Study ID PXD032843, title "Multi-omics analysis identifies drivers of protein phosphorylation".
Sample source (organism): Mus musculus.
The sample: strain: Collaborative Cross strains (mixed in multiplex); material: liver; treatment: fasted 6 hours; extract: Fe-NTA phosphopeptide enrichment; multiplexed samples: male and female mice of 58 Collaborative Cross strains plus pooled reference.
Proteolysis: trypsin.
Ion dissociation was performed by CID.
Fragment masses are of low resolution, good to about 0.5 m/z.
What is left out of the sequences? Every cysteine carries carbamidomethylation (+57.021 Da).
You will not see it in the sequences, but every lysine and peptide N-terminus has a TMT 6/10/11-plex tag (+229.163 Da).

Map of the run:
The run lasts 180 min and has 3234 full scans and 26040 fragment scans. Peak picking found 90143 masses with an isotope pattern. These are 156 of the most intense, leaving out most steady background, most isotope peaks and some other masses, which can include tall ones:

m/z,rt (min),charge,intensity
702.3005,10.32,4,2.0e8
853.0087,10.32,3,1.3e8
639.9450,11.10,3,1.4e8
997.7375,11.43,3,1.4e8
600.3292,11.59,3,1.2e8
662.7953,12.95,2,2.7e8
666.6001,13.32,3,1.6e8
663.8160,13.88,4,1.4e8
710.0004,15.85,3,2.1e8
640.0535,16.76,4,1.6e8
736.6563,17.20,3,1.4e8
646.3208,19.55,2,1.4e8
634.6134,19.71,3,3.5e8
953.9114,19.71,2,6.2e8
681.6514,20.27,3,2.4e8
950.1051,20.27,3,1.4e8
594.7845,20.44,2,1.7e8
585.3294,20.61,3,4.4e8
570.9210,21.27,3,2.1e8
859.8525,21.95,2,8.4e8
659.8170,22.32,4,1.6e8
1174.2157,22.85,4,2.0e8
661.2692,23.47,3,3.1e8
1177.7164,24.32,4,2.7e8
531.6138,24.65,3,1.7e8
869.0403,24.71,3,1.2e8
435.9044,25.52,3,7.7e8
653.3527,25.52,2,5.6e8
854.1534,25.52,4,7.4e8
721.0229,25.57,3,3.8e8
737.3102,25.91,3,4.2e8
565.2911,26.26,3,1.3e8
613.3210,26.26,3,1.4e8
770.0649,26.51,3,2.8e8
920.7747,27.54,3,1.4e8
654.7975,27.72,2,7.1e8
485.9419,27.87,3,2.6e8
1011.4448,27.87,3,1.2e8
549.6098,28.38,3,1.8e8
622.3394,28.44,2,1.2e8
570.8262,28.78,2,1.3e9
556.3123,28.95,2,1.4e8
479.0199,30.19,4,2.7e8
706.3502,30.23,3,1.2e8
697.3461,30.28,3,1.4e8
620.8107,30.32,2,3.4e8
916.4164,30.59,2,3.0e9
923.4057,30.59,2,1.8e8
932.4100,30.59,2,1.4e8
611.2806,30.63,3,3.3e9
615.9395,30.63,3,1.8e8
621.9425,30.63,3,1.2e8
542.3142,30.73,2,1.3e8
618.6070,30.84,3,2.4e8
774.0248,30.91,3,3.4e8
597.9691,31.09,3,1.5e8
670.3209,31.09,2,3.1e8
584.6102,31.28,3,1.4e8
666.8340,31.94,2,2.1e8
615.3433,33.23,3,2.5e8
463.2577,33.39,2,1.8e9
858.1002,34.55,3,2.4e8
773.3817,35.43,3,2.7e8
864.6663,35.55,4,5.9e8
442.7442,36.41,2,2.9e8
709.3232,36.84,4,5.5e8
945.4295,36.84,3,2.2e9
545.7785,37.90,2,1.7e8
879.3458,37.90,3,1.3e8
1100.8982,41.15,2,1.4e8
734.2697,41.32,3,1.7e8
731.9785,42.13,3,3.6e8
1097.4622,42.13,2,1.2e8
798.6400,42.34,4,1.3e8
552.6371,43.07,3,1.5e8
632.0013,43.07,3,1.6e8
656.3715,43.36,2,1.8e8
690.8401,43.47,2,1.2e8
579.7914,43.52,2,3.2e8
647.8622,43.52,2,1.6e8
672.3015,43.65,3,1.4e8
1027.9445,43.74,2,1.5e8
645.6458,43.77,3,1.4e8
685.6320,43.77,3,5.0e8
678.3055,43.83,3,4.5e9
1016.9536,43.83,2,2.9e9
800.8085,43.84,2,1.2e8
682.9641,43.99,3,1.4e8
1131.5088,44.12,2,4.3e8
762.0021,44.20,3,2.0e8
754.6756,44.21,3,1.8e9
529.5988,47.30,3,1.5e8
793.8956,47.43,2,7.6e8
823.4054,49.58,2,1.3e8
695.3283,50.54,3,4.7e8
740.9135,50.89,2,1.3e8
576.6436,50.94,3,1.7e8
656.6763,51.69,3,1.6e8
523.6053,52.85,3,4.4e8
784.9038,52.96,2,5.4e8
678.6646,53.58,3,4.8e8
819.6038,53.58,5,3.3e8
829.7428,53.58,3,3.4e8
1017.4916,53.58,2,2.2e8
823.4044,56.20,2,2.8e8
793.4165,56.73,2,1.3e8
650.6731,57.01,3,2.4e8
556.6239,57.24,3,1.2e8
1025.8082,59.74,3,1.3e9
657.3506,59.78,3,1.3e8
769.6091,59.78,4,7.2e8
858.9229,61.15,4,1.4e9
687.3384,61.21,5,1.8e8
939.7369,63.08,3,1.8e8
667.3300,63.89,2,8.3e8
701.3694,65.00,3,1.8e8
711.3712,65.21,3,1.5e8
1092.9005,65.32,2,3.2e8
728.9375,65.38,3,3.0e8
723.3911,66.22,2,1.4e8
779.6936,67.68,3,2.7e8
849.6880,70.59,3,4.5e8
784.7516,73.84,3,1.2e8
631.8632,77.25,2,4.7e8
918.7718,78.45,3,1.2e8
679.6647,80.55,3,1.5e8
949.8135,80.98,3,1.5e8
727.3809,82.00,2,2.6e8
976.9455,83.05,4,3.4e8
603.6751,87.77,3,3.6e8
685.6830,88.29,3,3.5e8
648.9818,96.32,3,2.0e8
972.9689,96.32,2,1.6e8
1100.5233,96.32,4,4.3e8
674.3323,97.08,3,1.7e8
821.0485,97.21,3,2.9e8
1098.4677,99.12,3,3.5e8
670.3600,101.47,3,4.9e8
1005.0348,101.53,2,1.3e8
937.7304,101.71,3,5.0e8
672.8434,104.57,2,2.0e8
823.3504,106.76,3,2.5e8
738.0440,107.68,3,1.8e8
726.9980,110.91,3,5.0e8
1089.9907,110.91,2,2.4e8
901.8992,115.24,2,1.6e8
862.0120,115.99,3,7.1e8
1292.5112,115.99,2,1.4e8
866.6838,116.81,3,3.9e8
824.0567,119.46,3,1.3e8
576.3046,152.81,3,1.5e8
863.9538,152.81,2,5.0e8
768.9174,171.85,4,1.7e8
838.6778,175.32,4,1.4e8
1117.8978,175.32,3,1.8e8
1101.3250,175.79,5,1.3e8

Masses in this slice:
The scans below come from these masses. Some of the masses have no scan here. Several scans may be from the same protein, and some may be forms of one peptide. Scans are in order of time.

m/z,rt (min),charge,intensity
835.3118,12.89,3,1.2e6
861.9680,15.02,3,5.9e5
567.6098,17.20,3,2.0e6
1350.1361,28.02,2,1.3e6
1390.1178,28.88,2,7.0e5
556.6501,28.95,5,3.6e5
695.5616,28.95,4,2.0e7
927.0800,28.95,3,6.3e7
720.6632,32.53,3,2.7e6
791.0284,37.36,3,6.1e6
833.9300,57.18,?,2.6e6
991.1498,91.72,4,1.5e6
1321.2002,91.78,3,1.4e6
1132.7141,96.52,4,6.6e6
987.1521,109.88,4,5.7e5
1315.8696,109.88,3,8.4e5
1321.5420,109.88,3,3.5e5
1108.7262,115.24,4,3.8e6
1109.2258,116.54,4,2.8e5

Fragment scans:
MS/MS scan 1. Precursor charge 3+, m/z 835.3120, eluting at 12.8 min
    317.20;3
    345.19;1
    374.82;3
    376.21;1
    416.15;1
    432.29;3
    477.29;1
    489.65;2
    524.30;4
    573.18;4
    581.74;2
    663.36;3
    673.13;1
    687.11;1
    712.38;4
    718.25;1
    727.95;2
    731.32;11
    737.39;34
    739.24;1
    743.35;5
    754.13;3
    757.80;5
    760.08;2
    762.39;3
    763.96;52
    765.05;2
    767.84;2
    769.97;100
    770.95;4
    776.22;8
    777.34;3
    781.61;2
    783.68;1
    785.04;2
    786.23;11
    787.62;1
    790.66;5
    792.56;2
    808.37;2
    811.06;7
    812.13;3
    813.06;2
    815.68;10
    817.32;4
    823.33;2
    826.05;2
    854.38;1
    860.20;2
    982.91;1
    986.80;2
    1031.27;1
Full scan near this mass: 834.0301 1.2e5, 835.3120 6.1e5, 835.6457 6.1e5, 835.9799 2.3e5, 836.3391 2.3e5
Matched peaks: y4++ at 374.82 | y5++ at 432.29 | y7-H3PO4++ at 524.30 | y8-H3PO4++ at 581.74 | y9-H3PO4++ at 663.36 | y9++ at 712.38 | y4-NH3+ at 731.32 | b10++ at 763.96
Match: DAS(+79.97)SDS(+79.97)EYDS(+79.97)DDDRTK - 0.55; else DASS(+79.97)DS(+79.97)EYDS(+79.97)DDDRTK - 0.30
Same sequence; the site is what is uncertain.
Source protein: Eukaryotic translation initiation factor 5B (Eif5b, Q05D44)

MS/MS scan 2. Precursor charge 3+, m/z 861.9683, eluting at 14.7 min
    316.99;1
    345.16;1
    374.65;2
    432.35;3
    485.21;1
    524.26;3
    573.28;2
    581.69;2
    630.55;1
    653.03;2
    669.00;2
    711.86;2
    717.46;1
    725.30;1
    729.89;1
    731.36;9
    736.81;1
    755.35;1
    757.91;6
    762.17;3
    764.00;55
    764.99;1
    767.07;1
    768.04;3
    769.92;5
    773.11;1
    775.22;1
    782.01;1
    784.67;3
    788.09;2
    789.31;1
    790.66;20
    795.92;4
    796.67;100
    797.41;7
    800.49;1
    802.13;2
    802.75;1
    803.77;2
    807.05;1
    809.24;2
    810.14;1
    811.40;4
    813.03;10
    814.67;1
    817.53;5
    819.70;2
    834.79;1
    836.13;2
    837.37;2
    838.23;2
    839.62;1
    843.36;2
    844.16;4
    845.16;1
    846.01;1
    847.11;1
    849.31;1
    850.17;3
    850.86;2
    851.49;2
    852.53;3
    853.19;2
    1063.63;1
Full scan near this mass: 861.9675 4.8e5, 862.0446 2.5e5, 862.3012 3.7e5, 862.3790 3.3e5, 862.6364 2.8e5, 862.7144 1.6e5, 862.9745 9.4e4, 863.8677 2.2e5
Matched peaks: y5++ at 432.35 | y7-H3PO4++ at 524.26 | y7++ at 573.28 | y4-NH3+ at 731.36 | b10++ at 803.77 | y11-H3PO4++ at 811.40
Match: DAS(+79.97)S(+79.97)DS(+79.97)EYDS(+79.97)DDDRTK - 0.60; else DAS(+79.97)S(+79.97)DSEY(+79.97)DS(+79.97)DDDRTK - 0.15; else DAS(+79.97)SDS(+79.97)EY(+79.97)DS(+79.97)DDDRTK - 0.05
Same sequence; the site is what is uncertain.
Source protein: Eukaryotic translation initiation factor 5B (Eif5b, Q05D44)

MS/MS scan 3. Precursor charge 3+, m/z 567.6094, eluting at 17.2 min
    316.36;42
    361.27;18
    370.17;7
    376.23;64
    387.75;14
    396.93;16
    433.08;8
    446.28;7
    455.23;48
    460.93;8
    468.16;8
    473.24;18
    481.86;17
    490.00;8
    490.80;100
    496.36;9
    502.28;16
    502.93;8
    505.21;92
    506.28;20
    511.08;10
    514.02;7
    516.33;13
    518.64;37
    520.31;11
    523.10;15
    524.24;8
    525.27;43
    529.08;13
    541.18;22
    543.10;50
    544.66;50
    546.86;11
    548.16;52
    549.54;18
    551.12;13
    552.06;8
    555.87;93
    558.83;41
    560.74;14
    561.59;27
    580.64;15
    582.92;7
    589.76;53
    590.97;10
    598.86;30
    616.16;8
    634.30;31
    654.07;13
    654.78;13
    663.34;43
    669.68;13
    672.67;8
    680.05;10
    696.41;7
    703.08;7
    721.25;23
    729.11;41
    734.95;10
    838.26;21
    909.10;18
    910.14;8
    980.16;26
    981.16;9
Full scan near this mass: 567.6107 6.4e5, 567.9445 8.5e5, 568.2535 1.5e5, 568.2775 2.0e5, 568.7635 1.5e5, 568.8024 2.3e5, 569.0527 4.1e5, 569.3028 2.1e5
Matched peaks: y4++ at 361.27 | b2-H3PO4+ at 370.17 | y1+ at 376.23 | b7-H2O++ at 446.28 | b7++ at 455.23 | y7++ at 460.93 | b2+ at 468.16 | b8-H2O++ at 481.86 | b8++ at 490.80 | y2+ at 505.21 | y2+ M+1 at 506.28 | y8++ at 511.08 | b9-H2O++ at 525.27 | parent-H2O+++ at 561.59 | b10-H2O++ at 589.76 | b10++ at 598.86 | y3+ at 634.30 | b11++ at 663.34 | y4+ at 721.25 | b6+ at 838.26
Match: GT(+79.97)PDTGAASEEK - 0.70; else GTPDT(+79.97)GAASEEK - 0.25
Same sequence; the site is what is uncertain.
Source protein: Eukaryotic translation initiation factor 5B (Eif5b, Q05D44)

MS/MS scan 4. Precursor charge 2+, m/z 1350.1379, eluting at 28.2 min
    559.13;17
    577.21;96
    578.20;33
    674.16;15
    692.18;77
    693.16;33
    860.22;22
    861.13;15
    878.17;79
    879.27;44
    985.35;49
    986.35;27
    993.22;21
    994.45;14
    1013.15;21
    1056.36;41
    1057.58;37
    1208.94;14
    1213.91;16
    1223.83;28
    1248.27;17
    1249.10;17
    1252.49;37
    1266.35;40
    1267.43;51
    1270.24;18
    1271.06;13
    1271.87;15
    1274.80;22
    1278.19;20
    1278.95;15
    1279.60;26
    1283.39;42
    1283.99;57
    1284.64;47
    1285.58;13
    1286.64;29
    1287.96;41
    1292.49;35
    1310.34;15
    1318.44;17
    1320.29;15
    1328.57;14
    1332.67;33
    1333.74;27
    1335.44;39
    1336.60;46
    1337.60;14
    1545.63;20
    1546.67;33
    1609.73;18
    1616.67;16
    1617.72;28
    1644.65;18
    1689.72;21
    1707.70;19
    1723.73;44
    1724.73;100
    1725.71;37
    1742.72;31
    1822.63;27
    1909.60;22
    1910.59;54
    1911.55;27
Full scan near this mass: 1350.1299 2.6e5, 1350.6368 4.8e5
Matched peaks: y3-H2O+ at 559.13 | y3+ at 577.21 | y3+ M+1 at 578.20 | y4-H2O+ at 674.16 | y4+ at 692.18 | y4+ M+1 at 693.16 | y6-H2O+ at 860.22 | y6-H2O+ M+1 at 861.13 | y6+ at 878.17 | y6+ M+1 at 879.27 | b7+ at 985.35 | b7+ M+1 at 986.35 | y7+ at 993.22 | b8+ at 1056.36 | y10+ at 1266.35 | y11-H3PO4+ at 1335.44 | y13-H3PO4+ at 1545.63 | y12+ at 1546.67 | y14-H3PO4+ at 1616.67 | b15-H3PO4+ at 1723.73 | b17-H3PO4+ at 1909.60
Match: TARPNSEAPLS(+79.97)GSEDADDSNK - 0.55; else TARPNSEAPLSGS(+79.97)EDADDSNK - 0.35
Same sequence; the site is what is uncertain.
Source protein: Eukaryotic translation initiation factor 5B (Eif5b, Q05D44)

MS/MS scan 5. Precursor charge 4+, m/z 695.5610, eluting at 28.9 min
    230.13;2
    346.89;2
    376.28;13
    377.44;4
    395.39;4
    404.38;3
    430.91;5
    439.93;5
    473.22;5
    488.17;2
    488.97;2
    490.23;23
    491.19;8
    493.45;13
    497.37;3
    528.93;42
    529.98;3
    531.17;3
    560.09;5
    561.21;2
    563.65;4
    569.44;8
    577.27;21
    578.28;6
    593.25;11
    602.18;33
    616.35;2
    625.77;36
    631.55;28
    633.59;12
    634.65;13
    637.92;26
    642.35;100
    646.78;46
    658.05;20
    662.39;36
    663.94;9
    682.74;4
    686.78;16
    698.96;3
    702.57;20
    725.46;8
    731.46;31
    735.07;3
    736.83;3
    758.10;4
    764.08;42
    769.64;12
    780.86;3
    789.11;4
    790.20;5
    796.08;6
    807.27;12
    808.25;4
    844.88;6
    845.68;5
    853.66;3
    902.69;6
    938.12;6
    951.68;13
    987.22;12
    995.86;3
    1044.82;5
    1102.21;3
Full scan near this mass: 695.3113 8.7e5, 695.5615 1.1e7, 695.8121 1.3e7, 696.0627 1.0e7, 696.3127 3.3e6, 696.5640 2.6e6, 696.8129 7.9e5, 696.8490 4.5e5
Matched peaks: y1+ at 376.28 | y1+ M+1 at 377.44 | y2-NH3+ at 473.22 | y2+ at 490.23 | y2+ M+1 at 491.19 | b7++ at 493.45 | b8++ at 528.93 | y3+ at 577.27 | y3+ M+1 at 578.28 | b10++ at 633.59 | y5+ at 807.27 | y5+ M+1 at 808.25 | b14-H3PO4++ at 844.88 | b16-H3PO4++ at 938.12 | b15++ at 951.68 | b16++ at 987.22
Match: TARPNSEAPLS(+79.97)GS(+79.97)EDADDSNK - 0.95
Source protein: Eukaryotic translation initiation factor 5B (Eif5b, Q05D44)

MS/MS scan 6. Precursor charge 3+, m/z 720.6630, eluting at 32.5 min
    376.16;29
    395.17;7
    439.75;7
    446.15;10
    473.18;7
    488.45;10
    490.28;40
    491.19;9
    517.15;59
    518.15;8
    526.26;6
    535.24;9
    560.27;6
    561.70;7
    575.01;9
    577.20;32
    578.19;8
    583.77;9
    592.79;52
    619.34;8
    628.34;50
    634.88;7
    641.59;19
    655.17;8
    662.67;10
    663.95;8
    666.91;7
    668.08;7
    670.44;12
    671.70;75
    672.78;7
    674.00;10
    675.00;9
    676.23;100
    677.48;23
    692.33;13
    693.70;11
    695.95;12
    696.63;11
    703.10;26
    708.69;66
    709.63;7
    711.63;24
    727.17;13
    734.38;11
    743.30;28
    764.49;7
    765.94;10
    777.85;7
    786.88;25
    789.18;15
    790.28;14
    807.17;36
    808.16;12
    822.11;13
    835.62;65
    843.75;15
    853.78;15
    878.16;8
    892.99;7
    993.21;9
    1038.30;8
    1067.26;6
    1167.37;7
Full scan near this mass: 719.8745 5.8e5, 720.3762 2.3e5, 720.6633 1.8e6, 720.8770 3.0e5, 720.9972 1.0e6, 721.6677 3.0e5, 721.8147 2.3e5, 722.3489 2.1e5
Against scan 5, this peptide measures about 619.25 Da lighter. The peaks in common include that scan's y1+, y2+, y3+ and y5+. Moved by the same mass, divided by the ion's charge: scan 5's b15++ to 641.59 (b10++ here).
Matched peaks: y1+ at 376.16 | y6++ at 439.75 | b2+ at 446.15 | y2-NH3+ at 473.18 | y2+ at 490.28 | y2+ M+1 at 491.19 | b3+ at 517.15 | b3+ M+1 at 518.15 | b9-H3PO4++ at 535.24 | y3-NH3+ at 560.27 | y8++ at 561.70 | y3+ at 577.20 | y3+ M+1 at 578.19 | b10-H3PO4++ at 592.79 | b11-H3PO4++ at 628.34 | b10++ at 641.59 | y4+ at 692.33 | b5+ at 727.17 | b13-H3PO4++ at 743.30 | b14-H3PO4++ at 786.88 | y5-H2O+ at 789.18 | y5+ at 807.17 | y5+ M+1 at 808.16 | y13++ at 822.11 | b14++ at 835.62 | b15-H3PO4++ at 843.75 | y6+ at 878.16 | b15++ at 892.99 | y7+ at 993.21 | b8+ at 1038.30 | b9+ at 1167.37
Match: SEAPLS(+79.97)GSEDADDSNK - 0.80; else SEAPLSGS(+79.97)EDADDSNK - 0.20
Same sequence; the site is what is uncertain.
Source protein: Eukaryotic translation initiation factor 5B (Eif5b, Q05D44)

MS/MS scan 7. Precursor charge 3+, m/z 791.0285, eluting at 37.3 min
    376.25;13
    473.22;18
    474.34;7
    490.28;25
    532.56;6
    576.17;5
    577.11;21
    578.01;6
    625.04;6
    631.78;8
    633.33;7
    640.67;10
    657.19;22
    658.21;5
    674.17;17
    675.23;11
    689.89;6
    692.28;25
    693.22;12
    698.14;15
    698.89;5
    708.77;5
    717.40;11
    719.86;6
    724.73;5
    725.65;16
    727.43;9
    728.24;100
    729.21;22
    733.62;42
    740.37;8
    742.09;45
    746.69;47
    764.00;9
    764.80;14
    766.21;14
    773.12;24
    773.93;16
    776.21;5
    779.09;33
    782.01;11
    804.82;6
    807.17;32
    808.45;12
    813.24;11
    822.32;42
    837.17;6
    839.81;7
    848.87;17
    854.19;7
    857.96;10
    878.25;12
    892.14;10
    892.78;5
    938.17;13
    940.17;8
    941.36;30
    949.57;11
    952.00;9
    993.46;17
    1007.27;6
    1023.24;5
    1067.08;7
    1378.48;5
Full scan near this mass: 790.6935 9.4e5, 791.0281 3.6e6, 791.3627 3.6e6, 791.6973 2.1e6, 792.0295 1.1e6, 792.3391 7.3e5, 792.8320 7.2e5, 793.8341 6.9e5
Compared with scan 5, the neutral mass is about 408.15 Da lighter. Recurring here: that scan's y1+, y2+, y3+ and y5+.
Matched peaks: y1+ at 376.25 | y2-NH3+ at 473.22 | y2-NH3+ M+1 at 474.34 | y2+ at 490.28 | b9-H3PO4++ at 532.56 | b10-H3PO4++ at 576.17 | y3+ at 577.11 | y3+ M+1 at 578.01 | b11-H3PO4++ at 640.67 | b4+ at 657.19 | b4+ M+1 at 658.21 | y4-H2O+ at 674.17 | b11++ at 689.89 | y4+ at 692.28 | y4+ M+1 at 693.22 | b12-H3PO4++ at 698.14 | y11++ at 717.40 | y12-H3PO4++ at 724.73 | b5+ at 728.24 | b5+ M+1 at 729.21 | b13-H3PO4++ at 733.62 | y12-H2O++ at 764.80 | y5+ at 807.17 | y13-H2O++ at 813.24 | y13++ at 822.32 | b15-H3PO4++ or y14-H2O++ at 848.87 | y14++ at 857.96 | y6+ at 878.25 | b16-H3PO4++ at 892.14 | b16++ at 941.36 | b17-H3PO4++ at 949.57 | y7+ at 993.46 | b8-H3PO4+ at 1007.27 | b11+ at 1378.48
Match: PNSEAPLS(+79.97)GSEDADDSNK - 0.80; else PNSEAPLSGS(+79.97)EDADDSNK - 0.20
Same sequence; the site is what is uncertain.
Source protein: Eukaryotic translation initiation factor 5B (Eif5b, Q05D44)

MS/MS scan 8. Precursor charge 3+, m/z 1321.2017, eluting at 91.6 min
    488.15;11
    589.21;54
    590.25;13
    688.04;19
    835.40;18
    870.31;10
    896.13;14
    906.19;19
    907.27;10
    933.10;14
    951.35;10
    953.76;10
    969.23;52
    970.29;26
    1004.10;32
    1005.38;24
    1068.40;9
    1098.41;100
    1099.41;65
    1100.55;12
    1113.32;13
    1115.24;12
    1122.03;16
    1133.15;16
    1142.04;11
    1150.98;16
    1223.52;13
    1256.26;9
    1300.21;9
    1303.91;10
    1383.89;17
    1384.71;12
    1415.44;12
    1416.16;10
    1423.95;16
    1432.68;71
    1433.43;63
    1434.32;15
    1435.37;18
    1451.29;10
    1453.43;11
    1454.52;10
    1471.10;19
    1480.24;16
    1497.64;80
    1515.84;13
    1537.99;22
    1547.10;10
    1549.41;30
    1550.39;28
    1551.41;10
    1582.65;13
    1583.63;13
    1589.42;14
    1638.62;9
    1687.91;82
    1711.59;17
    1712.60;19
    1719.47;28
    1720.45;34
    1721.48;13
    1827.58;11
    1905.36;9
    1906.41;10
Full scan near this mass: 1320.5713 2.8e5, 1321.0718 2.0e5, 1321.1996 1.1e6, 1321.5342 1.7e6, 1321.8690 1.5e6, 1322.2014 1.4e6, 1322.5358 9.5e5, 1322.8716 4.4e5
Matched peaks: b2+ at 488.15 | b3+ at 589.21 | b3+ M+1 at 590.25 | b6+ at 870.31 | y8-H3PO4+ at 906.19 | y8-H3PO4+ M+1 at 907.27 | y7+ at 933.10 | b7-H2O+ at 951.35 | y16++ at 953.76 | b7+ or y17-H3PO4++ at 969.23 | y8+ at 1004.10 | y18++ at 1068.40 | b8+ at 1098.41 | b8+ M+1 at 1099.41 | y9-H2O+ at 1115.24 | b18++ at 1122.03 | y9+ at 1133.15 | y23++ at 1383.89 | b23++ at 1415.44 | y24++ at 1432.68 | y11+ at 1434.32 | b11+ at 1453.43 | b11+ M+1 at 1454.52 | y12+ at 1549.41 | y12+ M+1 at 1550.39 | b12+ at 1582.65 | b12+ M+1 at 1583.63 | y28++ at 1638.62 | b13+ at 1711.59 | b13+ M+1 at 1712.60 | y14+ at 1719.47 | y14+ M+1 at 1720.45
Match: EETPPSVEPEEEEDTEDAGLDDWEAM(+15.99)AS(+79.97)DEER - 0.99
Source protein: Eukaryotic translation initiation factor 5B (Eif5b, Q05D44)

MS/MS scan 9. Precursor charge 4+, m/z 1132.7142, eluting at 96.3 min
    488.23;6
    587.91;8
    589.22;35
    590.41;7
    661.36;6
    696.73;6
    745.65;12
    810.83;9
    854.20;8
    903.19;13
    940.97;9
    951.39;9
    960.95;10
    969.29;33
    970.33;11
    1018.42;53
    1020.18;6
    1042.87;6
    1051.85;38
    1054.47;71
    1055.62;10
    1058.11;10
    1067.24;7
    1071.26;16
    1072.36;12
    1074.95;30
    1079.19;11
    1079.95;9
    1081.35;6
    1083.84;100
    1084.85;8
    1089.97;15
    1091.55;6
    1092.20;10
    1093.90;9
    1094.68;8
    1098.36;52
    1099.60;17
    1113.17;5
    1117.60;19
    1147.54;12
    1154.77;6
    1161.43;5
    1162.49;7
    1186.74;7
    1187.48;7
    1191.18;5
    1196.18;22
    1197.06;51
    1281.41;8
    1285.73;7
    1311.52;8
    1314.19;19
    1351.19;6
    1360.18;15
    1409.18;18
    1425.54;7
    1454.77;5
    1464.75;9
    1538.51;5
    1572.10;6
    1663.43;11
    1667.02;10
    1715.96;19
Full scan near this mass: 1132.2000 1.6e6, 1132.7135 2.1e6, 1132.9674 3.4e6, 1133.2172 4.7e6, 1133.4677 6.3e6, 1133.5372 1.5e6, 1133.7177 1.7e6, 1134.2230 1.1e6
Compared with scan 8, the neutral mass is about 566.24 Da heavier. The peaks in common include that scan's b3+ and b8+. Moved by the same mass, divided by the ion's charge: scan 8's y23++ to 1667.02 (y25++ here), y24++ to 1715.96 (y26++ here).
Matched peaks: y8-H3PO4++ at 587.91 | b3+ at 589.22 | b3+ M+1 at 590.41 | y10-H3PO4++ at 696.73 | y10++ at 745.65 | y12-H3PO4++ at 854.20 | y12++ at 903.19 | b7-H2O+ at 951.39 | y13++ at 960.95 | b7+ at 969.29 | b7+ M+1 at 970.33 | y14++ at 1018.42 | y16-H3PO4++ at 1054.47 | y15++ at 1074.95 | y17-H3PO4++ at 1089.97 | b8+ at 1098.36 | b18-H3PO4++ at 1113.17 | y18-H3PO4++ at 1147.54 | y18++ at 1196.18 | y30+++ or y31-H3PO4+++ at 1281.41 | y21-H3PO4++ at 1360.18 | y21++ at 1409.18 | a11+ at 1425.54 | y25++ at 1667.02 | y26++ at 1715.96
Match: EETPPSVEPEEEEDT(+79.97)EDAGLDDWEAM(+15.99)AS(+79.97)DEEREK - 0.90; else EETPPS(+79.97)VEPEEEEDTEDAGLDDWEAM(+15.99)AS(+79.97)DEEREK - 0.10
Same sequence; the site is what is uncertain.
Source protein: Eukaryotic translation initiation factor 5B (Eif5b, Q05D44)

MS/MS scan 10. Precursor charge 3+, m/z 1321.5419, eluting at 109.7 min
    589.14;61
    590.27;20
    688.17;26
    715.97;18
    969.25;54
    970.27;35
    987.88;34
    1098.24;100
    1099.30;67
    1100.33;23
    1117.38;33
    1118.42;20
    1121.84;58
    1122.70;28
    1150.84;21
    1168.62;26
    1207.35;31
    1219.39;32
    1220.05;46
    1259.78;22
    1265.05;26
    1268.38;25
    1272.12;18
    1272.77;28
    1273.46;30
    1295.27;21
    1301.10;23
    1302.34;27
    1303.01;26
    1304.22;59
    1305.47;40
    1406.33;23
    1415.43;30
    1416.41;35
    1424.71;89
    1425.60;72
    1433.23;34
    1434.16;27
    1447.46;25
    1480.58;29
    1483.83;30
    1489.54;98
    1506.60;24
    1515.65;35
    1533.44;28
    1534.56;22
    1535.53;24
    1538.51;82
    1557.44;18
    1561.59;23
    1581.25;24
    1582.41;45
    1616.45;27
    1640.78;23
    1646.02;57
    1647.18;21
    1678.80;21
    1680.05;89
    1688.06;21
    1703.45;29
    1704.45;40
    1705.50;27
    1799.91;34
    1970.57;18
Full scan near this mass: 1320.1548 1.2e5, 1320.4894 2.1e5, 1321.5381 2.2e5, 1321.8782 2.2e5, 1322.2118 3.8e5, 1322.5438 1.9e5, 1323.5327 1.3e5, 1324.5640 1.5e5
Matched peaks: b3+ at 589.14 | b3+ M+1 at 590.27 | y6-H3PO4+ at 688.17 | b7+ at 969.25 | b7+ M+1 at 970.27 | b8+ at 1098.24 | b8+ M+1 at 1099.30 | b18++ at 1121.84 | b19++ at 1150.84 | b20++ at 1207.35 | y10-H2O+ at 1301.10 | y10-NH3+ at 1302.34 | b23++ at 1415.43 | b12+ at 1582.41
Match: EETPPSVEPEEEEDTEDAGLDDWEAM(+15.99)AS(+79.97)DEER isolated at M+1 - 0.30; else EETPPSVEPEEEEDTEDAGLDDW(+15.99)EAMAS(+79.97)DEER isolated at M+1 - 0.25
Same sequence; the site is what is uncertain.
Source protein: Eukaryotic translation initiation factor 5B (Eif5b, Q05D44), if the peptide is right

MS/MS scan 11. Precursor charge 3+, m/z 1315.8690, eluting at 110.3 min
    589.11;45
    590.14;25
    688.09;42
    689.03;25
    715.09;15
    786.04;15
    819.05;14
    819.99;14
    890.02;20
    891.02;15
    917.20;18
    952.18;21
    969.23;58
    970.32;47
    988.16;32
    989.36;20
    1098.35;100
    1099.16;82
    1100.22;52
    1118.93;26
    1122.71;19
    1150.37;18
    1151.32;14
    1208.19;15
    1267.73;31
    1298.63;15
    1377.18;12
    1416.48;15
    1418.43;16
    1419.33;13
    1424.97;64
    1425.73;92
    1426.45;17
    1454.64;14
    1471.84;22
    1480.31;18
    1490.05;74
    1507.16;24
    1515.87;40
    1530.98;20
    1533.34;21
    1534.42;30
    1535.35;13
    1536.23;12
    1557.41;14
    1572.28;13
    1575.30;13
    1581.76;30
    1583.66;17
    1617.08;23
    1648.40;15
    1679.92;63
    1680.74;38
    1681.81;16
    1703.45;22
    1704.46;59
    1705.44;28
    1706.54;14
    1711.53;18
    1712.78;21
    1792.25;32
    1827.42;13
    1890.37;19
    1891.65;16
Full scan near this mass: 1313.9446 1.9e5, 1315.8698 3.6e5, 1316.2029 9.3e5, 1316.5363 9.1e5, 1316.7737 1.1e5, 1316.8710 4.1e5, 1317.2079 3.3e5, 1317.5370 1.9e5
Compared with scan 8, the neutral mass is about 16.00 Da lighter. Shared peaks include scan 8's b3+, b8+ and b13+. Moved by the same mass: that scan's y7+ to 917.20, y8+ to 988.16, y11+ to 1418.43, y12+ to 1533.34, y14+ to 1703.45.
Matched peaks: b3+ at 589.11 | y6-H3PO4+ at 688.09 | y5+ at 715.09 | y6+ at 786.04 | y7-H3PO4+ at 819.05 | y7+ at 917.20 | b7+ at 969.23 | y8+ at 988.16 | y8+ M+1 at 989.36 | b8+ at 1098.35 | b8+ M+1 at 1099.16 | b19++ at 1150.37 | y11+ at 1418.43 | y11+ M+1 at 1419.33 | y24++ at 1424.97 | y12+ at 1533.34 | y28-H3PO4++ or y27++ at 1581.76 | y14+ at 1703.45 | b13+ at 1711.53
Match: EETPPSVEPEEEEDTEDAGLDDWEAMAS(+79.97)DEER - 0.90
Source protein: Eukaryotic translation initiation factor 5B (Eif5b, Q05D44)

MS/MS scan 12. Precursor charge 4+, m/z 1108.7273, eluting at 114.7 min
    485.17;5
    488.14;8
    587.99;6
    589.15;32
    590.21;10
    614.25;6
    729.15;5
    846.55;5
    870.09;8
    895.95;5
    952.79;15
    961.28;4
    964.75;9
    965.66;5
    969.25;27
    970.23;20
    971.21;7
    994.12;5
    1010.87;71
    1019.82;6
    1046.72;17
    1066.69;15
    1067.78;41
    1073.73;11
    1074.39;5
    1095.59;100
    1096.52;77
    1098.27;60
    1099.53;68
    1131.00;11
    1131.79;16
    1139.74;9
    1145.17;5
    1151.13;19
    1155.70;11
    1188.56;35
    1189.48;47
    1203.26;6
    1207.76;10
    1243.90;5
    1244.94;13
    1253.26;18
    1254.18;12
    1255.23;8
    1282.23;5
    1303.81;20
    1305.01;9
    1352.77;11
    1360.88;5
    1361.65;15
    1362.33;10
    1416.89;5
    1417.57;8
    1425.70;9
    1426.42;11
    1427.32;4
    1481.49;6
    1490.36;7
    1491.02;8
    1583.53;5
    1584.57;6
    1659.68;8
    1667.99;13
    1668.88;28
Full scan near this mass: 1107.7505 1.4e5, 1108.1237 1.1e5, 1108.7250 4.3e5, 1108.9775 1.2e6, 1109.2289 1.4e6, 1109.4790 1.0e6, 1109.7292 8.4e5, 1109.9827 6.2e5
Compared with scan 9, this peptide measures about 95.95 Da lighter. Recurring here: scan 9's b3+, b7+ and b8+. Shifted by that mass, divided by the ion's charge: scan 9's y21++ to 1360.88, y26++ to 1667.99.
Matched peaks: b3+ at 589.15 | b3+ M+1 at 590.21 | y12-H3PO4++ at 846.55 | b6+ at 870.09 | y13++ at 952.79 | b7+ at 969.25 | b7+ M+1 at 970.23 | y15++ at 1066.69 | y16++ at 1095.59 | b8+ at 1098.27 | y17++ at 1131.00 | y18++ at 1188.56 | y19++ at 1253.26 | y20++ at 1303.81 | y21++ at 1360.88 | y22++ at 1425.70 | y26++ at 1667.99
Match: EETPPSVEPEEEEDTEDAGLDDWEAMAS(+79.97)DEEREK - 0.99
Source protein: Eukaryotic translation initiation factor 5B (Eif5b, Q05D44)

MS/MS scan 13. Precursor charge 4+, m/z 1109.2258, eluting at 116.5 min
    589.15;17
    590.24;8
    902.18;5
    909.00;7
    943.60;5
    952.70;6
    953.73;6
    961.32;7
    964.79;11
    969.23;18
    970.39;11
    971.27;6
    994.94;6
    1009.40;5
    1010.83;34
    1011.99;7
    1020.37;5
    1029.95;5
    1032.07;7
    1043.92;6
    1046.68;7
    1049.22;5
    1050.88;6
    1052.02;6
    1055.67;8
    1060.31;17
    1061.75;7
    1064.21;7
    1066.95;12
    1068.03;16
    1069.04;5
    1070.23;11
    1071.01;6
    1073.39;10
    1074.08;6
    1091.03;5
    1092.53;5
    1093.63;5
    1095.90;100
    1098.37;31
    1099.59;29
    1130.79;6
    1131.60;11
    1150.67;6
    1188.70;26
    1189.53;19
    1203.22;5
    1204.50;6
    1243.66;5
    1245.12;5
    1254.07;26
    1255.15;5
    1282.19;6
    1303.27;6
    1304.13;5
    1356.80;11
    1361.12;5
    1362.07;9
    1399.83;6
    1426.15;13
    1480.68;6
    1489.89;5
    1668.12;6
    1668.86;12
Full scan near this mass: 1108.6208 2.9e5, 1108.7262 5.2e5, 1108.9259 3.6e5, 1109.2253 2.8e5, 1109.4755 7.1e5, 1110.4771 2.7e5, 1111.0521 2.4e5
Matched peaks: b3+ at 589.15 | b3+ M+1 at 590.24 | b7+ at 969.23 | b7+ M+1 at 970.39 | y14++ at 1010.83 | y15++ at 1066.95 | y16++ at 1095.90 | b8+ at 1098.37 | y17++ at 1130.79 | y18++ at 1188.70 | y21++ at 1361.12 | y23++ at 1489.89
Match: EETPPSVEPEEEEDTEDAGLDDWEAMAS(+79.97)DEEREK isolated at M+2 - 0.65; else EETPPSVEPEEEEDT(+79.97)EDAGLDDWEAMASDEEREK isolated at M+2 - 0.20
Same sequence; the site is what is uncertain.
Source protein: Eukaryotic translation initiation factor 5B (Eif5b, Q05D44)

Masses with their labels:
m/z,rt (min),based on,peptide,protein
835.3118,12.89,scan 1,DAS(+79.97)SDS(+79.97)EYDS(+79.97)DDDRTK (site uncertain),Eif5b
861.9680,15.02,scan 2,DAS(+79.97)S(+79.97)DS(+79.97)EYDS(+79.97)DDDRTK (site uncertain),Eif5b
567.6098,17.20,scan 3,GT(+79.97)PDTGAASEEK (site uncertain),Eif5b
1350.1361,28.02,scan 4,TARPNSEAPLS(+79.97)GSEDADDSNK (site uncertain),Eif5b
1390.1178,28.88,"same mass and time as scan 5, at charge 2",TARPNSEAPLS(+79.97)GS(+79.97)EDADDSNK,Eif5b
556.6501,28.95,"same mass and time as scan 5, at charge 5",TARPNSEAPLS(+79.97)GS(+79.97)EDADDSNK,Eif5b
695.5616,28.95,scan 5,TARPNSEAPLS(+79.97)GS(+79.97)EDADDSNK,Eif5b
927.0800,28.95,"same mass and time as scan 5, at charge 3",TARPNSEAPLS(+79.97)GS(+79.97)EDADDSNK,Eif5b
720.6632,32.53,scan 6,SEAPLS(+79.97)GSEDADDSNK (site uncertain),Eif5b
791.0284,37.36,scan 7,PNSEAPLS(+79.97)GSEDADDSNK (site uncertain),Eif5b
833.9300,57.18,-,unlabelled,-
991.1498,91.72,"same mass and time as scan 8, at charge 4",EETPPSVEPEEEEDTEDAGLDDWEAM(+15.99)AS(+79.97)DEER,Eif5b
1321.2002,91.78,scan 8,EETPPSVEPEEEEDTEDAGLDDWEAM(+15.99)AS(+79.97)DEER,Eif5b
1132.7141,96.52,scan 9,EETPPSVEPEEEEDT(+79.97)EDAGLDDWEAM(+15.99)AS(+79.97)DEEREK (site uncertain),Eif5b
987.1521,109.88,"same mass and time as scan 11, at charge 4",EETPPSVEPEEEEDTEDAGLDDWEAMAS(+79.97)DEER,Eif5b
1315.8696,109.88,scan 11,EETPPSVEPEEEEDTEDAGLDDWEAMAS(+79.97)DEER,Eif5b
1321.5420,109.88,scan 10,EETPPSVEPEEEEDTEDAGLDDWEAM(+15.99)AS(+79.97)DEER isolated at M+1 (only a guess),"Eif5b, if the peptide is right"
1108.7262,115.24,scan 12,EETPPSVEPEEEEDTEDAGLDDWEAMAS(+79.97)DEEREK,Eif5b
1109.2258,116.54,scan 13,EETPPSVEPEEEEDTEDAGLDDWEAMAS(+79.97)DEEREK isolated at M+2 (site uncertain),Eif5b

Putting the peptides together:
- Scans 1, 2, 3, 4, 5, 6, 7, 8, 9, 11, 12 and 13: 7 peptides of Eukaryotic translation initiation factor 5B (Eif5b, Q05D44). These scans cover residues 127-147, 286-297, 483-516 and 582-597 of its 1216 residues. Scan 10 may belong here too.